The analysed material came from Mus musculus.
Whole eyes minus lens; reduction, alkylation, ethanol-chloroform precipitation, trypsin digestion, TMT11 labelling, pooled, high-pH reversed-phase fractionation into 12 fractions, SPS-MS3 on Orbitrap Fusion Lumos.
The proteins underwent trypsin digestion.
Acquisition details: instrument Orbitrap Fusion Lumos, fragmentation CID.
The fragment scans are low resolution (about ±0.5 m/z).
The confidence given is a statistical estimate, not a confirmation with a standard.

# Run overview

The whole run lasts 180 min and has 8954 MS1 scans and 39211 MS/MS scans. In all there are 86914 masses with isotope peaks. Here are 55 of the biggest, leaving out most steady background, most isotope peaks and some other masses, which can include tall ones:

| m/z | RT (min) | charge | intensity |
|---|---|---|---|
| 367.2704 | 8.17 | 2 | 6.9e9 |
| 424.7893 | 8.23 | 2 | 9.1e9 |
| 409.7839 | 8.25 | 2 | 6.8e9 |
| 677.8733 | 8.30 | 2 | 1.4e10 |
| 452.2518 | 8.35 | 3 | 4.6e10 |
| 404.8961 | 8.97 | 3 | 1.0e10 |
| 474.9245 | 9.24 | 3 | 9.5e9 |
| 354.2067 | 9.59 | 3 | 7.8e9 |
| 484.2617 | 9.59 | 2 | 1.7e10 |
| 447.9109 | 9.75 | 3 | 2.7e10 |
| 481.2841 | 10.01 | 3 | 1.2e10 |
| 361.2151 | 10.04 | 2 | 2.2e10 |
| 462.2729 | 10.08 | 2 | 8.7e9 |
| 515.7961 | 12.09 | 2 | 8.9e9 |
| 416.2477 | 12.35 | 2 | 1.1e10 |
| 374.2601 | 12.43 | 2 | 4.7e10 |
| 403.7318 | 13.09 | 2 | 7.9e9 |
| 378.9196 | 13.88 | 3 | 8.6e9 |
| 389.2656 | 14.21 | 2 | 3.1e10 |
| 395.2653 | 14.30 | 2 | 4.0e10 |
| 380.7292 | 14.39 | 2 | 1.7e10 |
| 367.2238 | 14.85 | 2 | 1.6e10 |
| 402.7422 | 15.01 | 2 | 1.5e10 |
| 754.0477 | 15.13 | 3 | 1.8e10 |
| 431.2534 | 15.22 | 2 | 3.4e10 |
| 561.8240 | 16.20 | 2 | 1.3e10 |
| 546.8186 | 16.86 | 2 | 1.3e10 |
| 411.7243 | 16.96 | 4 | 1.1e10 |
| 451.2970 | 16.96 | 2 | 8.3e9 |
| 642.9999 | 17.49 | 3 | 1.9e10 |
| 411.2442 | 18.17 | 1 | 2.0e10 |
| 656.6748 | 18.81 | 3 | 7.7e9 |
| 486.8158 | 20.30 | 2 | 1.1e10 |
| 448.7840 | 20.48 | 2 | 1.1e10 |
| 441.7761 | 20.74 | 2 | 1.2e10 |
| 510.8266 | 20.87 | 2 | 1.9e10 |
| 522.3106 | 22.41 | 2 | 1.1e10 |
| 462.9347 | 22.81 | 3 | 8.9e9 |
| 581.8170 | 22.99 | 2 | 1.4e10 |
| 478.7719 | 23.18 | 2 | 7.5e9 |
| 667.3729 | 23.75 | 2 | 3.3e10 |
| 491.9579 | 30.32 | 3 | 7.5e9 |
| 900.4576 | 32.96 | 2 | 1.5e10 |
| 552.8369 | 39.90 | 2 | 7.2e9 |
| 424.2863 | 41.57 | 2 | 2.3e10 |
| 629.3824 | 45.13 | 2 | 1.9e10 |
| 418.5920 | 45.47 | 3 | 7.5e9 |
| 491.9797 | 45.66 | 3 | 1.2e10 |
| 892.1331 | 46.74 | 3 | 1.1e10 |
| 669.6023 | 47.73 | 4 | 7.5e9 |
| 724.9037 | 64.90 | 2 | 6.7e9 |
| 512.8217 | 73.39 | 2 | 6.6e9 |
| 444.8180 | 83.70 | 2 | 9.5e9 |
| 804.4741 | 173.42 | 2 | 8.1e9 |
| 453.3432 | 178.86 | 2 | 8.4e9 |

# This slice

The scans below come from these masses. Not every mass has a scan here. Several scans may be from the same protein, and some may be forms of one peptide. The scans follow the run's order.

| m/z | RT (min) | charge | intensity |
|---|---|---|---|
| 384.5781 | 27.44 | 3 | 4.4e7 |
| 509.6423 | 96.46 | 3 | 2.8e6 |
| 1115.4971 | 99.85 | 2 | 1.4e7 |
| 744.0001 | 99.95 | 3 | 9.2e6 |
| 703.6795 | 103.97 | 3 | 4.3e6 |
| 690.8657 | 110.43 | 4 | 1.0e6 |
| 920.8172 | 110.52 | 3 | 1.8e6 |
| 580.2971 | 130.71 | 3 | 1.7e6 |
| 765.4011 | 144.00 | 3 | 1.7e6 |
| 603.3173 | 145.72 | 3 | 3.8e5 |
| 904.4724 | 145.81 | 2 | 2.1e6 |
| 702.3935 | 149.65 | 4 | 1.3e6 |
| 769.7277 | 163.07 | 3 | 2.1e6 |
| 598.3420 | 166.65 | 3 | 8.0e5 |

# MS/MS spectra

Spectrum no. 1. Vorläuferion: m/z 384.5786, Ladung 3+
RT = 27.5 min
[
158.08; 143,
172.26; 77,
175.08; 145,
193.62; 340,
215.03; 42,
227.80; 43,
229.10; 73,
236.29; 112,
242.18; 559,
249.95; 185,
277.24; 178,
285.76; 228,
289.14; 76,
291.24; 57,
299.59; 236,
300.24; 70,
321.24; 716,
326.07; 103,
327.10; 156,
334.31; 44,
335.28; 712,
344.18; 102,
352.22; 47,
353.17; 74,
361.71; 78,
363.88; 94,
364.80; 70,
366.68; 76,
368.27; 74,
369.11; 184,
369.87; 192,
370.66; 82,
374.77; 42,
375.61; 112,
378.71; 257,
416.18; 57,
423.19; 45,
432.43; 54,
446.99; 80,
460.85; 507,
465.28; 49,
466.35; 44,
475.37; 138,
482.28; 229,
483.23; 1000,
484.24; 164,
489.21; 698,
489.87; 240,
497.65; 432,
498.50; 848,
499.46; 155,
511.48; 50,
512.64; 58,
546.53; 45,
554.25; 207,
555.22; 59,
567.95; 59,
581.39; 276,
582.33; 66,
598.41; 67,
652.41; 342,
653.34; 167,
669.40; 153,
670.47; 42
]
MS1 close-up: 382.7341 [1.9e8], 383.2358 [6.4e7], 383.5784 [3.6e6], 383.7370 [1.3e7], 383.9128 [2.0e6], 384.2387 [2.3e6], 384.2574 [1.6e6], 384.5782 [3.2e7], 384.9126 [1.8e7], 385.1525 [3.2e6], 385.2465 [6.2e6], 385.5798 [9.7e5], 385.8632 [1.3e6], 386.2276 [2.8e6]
Plausible peptides:
* [TMT6plex]-RIVAPPGGR (0.99)
Peak labels:
y1-NH3	158.08
y1	175.08
y4++ or b1++	193.62
y5++	242.18
y3	289.14
b3++	299.59
y7++	327.10
b4++	335.28
parent-H2O+++	378.71
b6++	432.43
b7++	460.85
b2-NH3	482.28
y5	483.23
y5 isotope	484.24
b8++	489.21
y6	554.25
y6 isotope	555.22
b3-NH3	581.39
b3-NH3 isotope	582.33
b3	598.41
b4	669.40
b4 isotope	670.47

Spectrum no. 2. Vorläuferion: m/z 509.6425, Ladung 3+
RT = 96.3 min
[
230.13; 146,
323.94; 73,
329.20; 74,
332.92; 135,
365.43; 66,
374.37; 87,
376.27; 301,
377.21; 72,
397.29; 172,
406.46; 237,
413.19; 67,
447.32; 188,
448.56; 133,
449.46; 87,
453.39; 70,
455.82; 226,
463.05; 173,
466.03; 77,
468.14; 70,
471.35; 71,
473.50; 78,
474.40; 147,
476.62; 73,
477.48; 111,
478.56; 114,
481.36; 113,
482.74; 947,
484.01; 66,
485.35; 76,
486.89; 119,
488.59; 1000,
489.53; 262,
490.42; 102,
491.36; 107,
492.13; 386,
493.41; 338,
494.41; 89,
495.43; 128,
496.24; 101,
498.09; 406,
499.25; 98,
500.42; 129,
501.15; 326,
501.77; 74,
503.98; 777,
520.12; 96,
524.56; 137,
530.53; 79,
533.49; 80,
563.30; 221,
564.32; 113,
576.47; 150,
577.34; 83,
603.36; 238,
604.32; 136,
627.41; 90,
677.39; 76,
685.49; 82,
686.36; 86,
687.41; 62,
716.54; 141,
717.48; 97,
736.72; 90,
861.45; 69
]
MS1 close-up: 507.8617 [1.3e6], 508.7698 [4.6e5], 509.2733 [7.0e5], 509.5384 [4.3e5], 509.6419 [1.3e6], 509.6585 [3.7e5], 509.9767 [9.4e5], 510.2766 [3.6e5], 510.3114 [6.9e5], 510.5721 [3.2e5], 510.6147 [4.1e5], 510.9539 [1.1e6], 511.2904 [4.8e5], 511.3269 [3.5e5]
Plausible peptides:
* [TMT6plex]-VPHTM[Oxidation]LNLK[TMT6plex] (0.99)
Peak labels:
b1	329.20
b4++	332.92
y1	376.27
y1 isotope	377.21
b5-H2O++	397.29
b5++	406.46
b6++	463.05
y2-H2O	471.35
y6++	482.74
parent-H2O+++	503.98
b7++	520.12
b3	563.30
b8++	576.47
y3	603.36
y4	716.54

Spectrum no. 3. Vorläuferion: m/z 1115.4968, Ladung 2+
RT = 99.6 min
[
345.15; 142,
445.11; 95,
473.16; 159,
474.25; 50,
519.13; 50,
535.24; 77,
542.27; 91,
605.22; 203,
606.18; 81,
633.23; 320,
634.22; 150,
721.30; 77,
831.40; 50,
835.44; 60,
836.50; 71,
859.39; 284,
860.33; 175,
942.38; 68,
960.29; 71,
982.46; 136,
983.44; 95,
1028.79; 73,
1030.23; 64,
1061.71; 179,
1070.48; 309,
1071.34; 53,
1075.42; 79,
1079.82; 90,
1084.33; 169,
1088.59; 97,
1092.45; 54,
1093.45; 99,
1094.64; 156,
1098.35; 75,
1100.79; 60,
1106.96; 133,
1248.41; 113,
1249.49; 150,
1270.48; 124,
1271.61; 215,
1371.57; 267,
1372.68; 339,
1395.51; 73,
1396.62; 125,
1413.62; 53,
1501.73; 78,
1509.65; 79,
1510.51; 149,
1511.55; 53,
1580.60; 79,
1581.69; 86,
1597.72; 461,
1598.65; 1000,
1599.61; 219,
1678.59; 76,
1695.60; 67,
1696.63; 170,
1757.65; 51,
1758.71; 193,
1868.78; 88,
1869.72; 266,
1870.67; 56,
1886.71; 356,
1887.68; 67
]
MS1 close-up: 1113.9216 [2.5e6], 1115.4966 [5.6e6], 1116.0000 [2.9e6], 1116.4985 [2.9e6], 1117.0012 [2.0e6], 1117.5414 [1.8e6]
Plausible peptides:
* [TMT6plex]-DQC[Carbamidomethyl]PETC[Carbamidomethyl]QFNSVC[Carbamidomethyl]LSR (0.99)
Peak labels:
b1	345.15
a2	445.11
b2	473.16
b2 isotope	474.25
y4	535.24
a3	605.22
b3	633.23
y6	721.30
a5	831.40
y7	835.44
b5	859.39
b5 isotope	860.33
b6-H2O	942.38
b6	960.29
y8	982.46
y8 isotope	983.44
y9-NH3	1093.45
b8	1248.41
y10	1270.48
y11	1371.57
b9	1395.51
b10	1509.65
y13-NH3	1580.60
y13-NH3 isotope	1581.69
y13	1597.72
b12-NH3	1678.59
b12	1695.60
y14	1757.65
y15-NH3	1868.78

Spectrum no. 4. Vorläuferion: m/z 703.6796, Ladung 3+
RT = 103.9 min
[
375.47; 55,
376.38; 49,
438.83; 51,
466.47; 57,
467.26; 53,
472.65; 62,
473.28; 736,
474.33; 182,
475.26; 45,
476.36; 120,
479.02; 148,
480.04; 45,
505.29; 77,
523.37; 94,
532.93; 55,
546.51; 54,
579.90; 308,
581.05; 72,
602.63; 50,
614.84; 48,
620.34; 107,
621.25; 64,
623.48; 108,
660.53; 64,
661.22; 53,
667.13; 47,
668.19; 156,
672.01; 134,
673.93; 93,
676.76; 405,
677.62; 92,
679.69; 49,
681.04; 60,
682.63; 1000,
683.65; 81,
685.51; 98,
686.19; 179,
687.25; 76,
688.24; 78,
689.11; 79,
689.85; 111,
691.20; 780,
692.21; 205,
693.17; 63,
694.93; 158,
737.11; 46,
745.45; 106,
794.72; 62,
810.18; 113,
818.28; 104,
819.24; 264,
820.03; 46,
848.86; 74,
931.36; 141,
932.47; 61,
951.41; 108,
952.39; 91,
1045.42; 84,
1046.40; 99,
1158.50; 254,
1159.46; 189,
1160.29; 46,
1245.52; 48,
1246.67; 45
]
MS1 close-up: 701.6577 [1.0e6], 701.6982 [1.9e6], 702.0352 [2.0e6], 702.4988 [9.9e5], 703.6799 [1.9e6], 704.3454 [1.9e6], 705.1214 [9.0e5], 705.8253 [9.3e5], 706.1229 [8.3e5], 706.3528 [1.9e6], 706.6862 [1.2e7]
Plausible peptides:
* [TMT6plex]-C[Carbamidomethyl]DPSEINISDEM[Oxidation]PK[TMT6plex] (0.99)
Peak labels:
y2	473.28
y2 isotope	474.33
y6++	476.36
b2	505.29
b7++	523.37
y7++	532.93
b8++	579.90
y3	620.34
b9++	623.48
a4	661.22
b10-H2O++	672.01
b4	689.11
b11++ or y11-H2O++	745.45
b5	818.28
b12++	819.24
b6	931.36
b6 isotope	932.47
y6	951.41
b7	1045.42
b8	1158.50
b8 isotope	1159.46
b9	1245.52
b9 isotope	1246.67

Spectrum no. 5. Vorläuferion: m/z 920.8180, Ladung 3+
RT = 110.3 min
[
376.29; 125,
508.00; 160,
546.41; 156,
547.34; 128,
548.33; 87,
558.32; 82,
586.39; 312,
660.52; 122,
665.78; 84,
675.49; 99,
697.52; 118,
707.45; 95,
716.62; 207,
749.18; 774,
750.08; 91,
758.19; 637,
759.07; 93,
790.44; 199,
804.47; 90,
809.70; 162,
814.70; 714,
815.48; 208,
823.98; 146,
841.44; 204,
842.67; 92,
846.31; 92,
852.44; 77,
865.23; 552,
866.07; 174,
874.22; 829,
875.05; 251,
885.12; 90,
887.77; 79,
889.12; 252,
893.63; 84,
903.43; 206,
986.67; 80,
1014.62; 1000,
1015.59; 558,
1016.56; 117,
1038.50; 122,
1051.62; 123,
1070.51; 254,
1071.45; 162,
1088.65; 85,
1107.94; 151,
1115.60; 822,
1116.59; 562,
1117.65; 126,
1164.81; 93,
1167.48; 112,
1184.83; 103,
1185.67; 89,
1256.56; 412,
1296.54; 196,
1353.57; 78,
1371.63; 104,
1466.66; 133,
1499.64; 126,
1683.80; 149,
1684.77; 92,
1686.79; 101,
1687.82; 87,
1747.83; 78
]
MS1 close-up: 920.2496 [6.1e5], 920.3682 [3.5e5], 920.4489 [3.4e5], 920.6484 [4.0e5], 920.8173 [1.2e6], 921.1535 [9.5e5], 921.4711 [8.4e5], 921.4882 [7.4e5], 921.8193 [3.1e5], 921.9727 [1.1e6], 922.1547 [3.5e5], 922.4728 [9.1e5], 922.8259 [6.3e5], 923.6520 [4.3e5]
Plausible peptides:
* [TMT6plex]-HVNM[Oxidation]AGTNPYTTITPQEINGK[TMT6plex] (0.90)
Peak labels:
y1	376.29
y7++	508.00
y8++	558.32
y4	660.52
b10++ or y10++	665.78
b11++	716.62
y13++	846.31
b14++	874.22
y14++	903.43
b16++	986.67
y7	1014.62
y7 isotope	1015.59
b8	1070.51
b8 isotope	1071.45
b18++	1107.94
y8	1115.60
y8 isotope	1116.59
b19++	1164.81
b9	1167.48

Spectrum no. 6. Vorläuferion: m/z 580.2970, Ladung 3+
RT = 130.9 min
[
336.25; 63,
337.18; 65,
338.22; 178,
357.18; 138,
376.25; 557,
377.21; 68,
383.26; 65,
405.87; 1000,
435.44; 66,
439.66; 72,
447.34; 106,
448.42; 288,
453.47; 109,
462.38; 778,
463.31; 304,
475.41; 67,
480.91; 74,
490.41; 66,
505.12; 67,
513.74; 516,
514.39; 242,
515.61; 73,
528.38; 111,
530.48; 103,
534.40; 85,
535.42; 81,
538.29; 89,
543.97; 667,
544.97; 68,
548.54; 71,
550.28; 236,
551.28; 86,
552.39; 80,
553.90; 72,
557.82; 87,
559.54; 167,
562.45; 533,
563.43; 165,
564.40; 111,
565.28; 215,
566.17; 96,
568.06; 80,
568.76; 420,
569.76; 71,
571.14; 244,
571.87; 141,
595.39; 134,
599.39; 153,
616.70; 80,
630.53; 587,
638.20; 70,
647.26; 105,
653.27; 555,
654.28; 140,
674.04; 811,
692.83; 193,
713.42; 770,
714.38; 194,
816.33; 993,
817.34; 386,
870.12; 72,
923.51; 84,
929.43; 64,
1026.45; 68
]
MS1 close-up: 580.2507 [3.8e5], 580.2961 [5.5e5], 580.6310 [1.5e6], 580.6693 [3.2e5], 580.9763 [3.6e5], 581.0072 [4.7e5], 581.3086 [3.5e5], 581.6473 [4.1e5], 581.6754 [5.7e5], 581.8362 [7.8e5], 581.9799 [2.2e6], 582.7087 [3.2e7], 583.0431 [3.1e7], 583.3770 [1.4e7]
Plausible peptides:
* [TMT6plex]-NALANPLYCPDYR (0.99)
Peak labels:
y2	338.22
b6++	405.87
b7-H2O++	453.47
b7++	462.38
y8++	513.74
b3	528.38
b8++	543.97
y4	550.28
y4 isotope	551.28
y9++	571.14
b9++	595.39
b4	599.39
y5	653.27
y5 isotope	654.28
b5	713.42
b5 isotope	714.38
y6	816.33
y6 isotope	817.34
b7	923.51
y7	929.43
y8	1026.45

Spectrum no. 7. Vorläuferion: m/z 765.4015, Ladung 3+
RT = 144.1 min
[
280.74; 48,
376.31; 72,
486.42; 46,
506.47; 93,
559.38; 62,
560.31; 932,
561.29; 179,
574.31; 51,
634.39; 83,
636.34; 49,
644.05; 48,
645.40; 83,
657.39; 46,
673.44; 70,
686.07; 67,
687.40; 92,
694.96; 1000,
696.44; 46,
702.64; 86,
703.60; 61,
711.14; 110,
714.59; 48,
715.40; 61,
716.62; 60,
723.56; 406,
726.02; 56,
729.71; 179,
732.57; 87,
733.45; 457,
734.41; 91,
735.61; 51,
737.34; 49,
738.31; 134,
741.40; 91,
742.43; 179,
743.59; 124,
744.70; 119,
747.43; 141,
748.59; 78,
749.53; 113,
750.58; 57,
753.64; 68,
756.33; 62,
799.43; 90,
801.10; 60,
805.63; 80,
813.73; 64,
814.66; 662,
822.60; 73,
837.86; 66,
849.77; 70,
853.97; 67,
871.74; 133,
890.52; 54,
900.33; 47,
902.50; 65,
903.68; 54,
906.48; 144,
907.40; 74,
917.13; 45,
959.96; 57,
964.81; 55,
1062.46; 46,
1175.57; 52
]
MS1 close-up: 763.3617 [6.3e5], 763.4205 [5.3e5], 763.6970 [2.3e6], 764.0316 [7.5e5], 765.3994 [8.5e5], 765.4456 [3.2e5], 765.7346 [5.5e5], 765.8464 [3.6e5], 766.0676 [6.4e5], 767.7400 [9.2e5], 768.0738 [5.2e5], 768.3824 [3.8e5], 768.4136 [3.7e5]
Plausible peptides:
* [TMT6plex]-NETLGGTC[Carbamidomethyl]LNVGC[Carbamidomethyl]IP[Oxidation]SK[TMT6plex] (0.25)
Peak labels:
y1	376.31
y3-NH3	559.38
y8++	560.31
b3	574.31
b10++	645.40
b4	687.40
b11++	694.96
b12++	723.56
y11-H2O++	738.31
y11++	747.43
b7	902.50
y6	906.48
y6 isotope	907.40
b16++	959.96
b8	1062.46
b9	1175.57

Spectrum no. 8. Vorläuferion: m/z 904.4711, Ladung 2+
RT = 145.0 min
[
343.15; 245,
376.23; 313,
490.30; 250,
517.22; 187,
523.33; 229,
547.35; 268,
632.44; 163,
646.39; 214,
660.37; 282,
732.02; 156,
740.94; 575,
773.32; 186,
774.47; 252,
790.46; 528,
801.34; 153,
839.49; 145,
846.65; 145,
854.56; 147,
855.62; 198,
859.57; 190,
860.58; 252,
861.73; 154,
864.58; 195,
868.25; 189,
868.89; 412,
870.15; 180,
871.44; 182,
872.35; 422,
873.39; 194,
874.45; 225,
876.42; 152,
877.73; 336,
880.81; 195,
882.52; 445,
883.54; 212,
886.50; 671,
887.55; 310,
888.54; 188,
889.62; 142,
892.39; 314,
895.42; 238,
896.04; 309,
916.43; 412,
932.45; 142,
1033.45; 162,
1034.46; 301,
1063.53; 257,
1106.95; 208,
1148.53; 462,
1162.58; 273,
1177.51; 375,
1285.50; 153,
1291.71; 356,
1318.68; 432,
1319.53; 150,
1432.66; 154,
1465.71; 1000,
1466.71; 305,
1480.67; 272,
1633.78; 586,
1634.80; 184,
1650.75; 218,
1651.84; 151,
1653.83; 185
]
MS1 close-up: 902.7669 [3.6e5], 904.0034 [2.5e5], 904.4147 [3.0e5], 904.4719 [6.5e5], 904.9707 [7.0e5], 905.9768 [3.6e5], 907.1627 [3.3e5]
Plausible peptides:
* [TMT6plex]-IFGINGTTEENLDR (0.99)
Peak labels:
b1	343.15
b2	490.30
y4	517.22
b3	547.35
a4	632.44
y5	646.39
b4	660.37
b5	774.47
y7	876.42
parent-H2O++	895.42
b7	932.45
b8	1033.45
y9	1034.46
y10	1148.53
b9	1162.58
b10	1291.71
y12	1318.68
y12 isotope	1319.53
y13	1465.71
y13 isotope	1466.71
b13	1633.78
b13 isotope	1634.80

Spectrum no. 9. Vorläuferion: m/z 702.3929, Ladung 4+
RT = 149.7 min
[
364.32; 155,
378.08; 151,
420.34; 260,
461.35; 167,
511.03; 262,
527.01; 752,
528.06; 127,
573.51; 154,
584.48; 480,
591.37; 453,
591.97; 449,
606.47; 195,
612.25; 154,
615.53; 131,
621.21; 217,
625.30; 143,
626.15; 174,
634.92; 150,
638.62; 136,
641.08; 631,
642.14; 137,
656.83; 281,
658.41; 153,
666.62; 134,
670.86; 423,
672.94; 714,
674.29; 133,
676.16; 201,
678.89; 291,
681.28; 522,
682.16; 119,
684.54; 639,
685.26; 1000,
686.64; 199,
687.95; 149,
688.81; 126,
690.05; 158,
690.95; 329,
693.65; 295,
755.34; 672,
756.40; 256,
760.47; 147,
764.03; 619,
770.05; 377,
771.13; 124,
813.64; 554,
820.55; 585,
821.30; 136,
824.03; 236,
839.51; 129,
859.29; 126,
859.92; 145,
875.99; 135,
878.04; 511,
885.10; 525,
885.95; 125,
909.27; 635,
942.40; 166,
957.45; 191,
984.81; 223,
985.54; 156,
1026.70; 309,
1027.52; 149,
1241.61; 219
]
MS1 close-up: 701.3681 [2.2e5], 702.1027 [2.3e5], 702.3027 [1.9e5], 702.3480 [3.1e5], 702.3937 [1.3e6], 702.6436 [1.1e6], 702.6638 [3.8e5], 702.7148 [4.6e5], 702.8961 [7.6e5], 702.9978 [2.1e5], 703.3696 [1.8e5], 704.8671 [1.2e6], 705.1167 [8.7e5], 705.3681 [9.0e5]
Plausible peptides:
* [TMT6plex]-AHFGLPSVETEEVEGRPPIGVK[TMT6plex] (0.90)
Peak labels:
b2-H2O or y6++	420.34
y8++	527.01
b9++	584.48
y9++	591.37
b10++	634.92
y10++	641.08
b16+++	656.83
b5	755.34
b5 isotope	756.40
b12++	764.03
y12++	770.05
b13++	813.64
y13++	820.55
y6	839.51
b14++	878.04
y14++	885.10
b16++	984.81
y17++	1026.70

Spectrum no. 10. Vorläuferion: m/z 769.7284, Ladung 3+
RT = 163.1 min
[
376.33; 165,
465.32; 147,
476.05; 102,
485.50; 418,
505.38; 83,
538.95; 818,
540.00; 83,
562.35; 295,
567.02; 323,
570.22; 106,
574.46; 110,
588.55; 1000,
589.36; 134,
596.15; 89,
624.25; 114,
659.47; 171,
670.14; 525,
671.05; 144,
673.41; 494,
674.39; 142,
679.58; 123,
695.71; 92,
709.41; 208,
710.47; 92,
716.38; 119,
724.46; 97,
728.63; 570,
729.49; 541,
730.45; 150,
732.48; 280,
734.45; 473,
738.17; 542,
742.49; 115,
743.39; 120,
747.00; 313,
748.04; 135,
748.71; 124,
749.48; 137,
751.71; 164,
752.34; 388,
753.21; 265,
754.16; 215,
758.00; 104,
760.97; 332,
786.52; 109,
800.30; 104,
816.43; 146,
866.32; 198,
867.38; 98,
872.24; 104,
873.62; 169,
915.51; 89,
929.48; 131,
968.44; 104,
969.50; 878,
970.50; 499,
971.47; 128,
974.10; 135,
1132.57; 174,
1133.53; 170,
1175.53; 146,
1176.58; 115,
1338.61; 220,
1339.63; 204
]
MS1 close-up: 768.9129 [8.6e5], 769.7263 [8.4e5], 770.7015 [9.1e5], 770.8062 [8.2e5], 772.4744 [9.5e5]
Plausible peptides:
* [TMT6plex]-QDSQGALM[Oxidation]VYPYFGEK[TMT6plex] (0.99)
Peak labels:
y1	376.33
y6++	485.50
y2	505.38
b8++	538.95
y3	562.35
y7++	567.02
b9++	588.55
b10++	670.14
y4	709.41
y4 isotope	710.47
b6	816.43
b13++	873.62
b7	929.48
y6	969.50
y6 isotope	970.50
y7	1132.57
b9	1175.53
b9 isotope	1176.58
b10	1338.61
b10 isotope	1339.63

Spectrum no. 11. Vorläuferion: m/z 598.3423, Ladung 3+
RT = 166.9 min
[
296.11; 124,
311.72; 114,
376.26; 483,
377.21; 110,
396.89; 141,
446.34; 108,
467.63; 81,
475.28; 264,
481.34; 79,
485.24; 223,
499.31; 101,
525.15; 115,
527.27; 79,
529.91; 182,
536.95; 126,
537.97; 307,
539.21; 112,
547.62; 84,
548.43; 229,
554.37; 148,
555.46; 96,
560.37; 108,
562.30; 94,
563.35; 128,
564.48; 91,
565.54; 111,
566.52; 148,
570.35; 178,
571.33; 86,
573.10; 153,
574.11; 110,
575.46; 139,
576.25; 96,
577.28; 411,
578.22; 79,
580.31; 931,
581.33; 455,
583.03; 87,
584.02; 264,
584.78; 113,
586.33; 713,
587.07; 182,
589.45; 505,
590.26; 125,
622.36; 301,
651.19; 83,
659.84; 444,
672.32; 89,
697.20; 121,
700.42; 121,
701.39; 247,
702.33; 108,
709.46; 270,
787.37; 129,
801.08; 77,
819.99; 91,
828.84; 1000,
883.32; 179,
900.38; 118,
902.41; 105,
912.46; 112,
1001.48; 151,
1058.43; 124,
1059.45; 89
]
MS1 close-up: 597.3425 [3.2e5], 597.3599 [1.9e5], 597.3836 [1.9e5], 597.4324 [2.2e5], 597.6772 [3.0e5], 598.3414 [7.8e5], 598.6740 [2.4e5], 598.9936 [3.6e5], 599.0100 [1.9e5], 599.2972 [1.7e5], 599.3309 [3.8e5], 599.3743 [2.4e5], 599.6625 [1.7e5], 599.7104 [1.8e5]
Plausible peptides:
* [TMT6plex]-LLSDEDVGLM[Oxidation]VK[TMT6plex] (0.90)
Peak labels:
y1	376.26
y1 isotope	377.21
y5++	396.89
y6++	446.34
y2	475.28
b8++	529.91
b9-H2O++	577.28
b9++	586.33
y3	622.36
b10++	659.84
b11++	709.46
b5	787.37
b6	902.41
b7	1001.48
b8	1058.43
b8 isotope	1059.45

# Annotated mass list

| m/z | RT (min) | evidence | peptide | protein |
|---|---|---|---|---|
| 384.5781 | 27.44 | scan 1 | [TMT6plex]-RIVAPPGGR | Dpysl2 (or a close relative) |
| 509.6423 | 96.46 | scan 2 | [TMT6plex]-VPHTM[Oxidation]LNLK[TMT6plex] | Agrn |
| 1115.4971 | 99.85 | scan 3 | [TMT6plex]-DQC[Carbamidomethyl]PETC[Carbamidomethyl]QFNSVC[Carbamidomethyl]LSR | Agrn |
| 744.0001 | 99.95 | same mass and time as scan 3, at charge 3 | [TMT6plex]-DQC[Carbamidomethyl]PETC[Carbamidomethyl]QFNSVC[Carbamidomethyl]LSR | Agrn |
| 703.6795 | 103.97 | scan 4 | [TMT6plex]-C[Carbamidomethyl]DPSEINISDEM[Oxidation]PK[TMT6plex] | Slc4a8 |
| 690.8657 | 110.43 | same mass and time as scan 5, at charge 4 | [TMT6plex]-HVNM[Oxidation]AGTNPYTTITPQEINGK[TMT6plex] | Actn1 |
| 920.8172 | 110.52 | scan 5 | [TMT6plex]-HVNM[Oxidation]AGTNPYTTITPQEINGK[TMT6plex] | Actn1 |
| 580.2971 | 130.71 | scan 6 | [TMT6plex]-NALANPLYCPDYR | Uqcrc2 |
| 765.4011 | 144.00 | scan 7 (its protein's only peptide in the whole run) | [TMT6plex]-NETLGGTC[Carbamidomethyl]LNVGC[Carbamidomethyl]IP[Oxidation]SK[TMT6plex] (only a guess) | Dld, if the peptide is right (rests on one peptide) |
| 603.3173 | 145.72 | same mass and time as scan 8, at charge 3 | [TMT6plex]-IFGINGTTEENLDR | Stxbp3 |
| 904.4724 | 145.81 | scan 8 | [TMT6plex]-IFGINGTTEENLDR | Stxbp3 |
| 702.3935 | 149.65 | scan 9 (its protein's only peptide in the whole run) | [TMT6plex]-AHFGLPSVETEEVEGRPPIGVK[TMT6plex] | Ap1m2 (rests on one peptide) |
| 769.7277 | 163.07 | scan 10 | [TMT6plex]-QDSQGALM[Oxidation]VYPYFGEK[TMT6plex] | Notch2 |
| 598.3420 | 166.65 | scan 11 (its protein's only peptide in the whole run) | [TMT6plex]-LLSDEDVGLM[Oxidation]VK[TMT6plex] | Ncf4 (rests on one peptide) |

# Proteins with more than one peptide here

- Scans 2 and 3: 2 peptides of Agrin (Agrn, A2ASQ1). These scans cover residues 288-303 and 1638-1646 of its 1950 residues.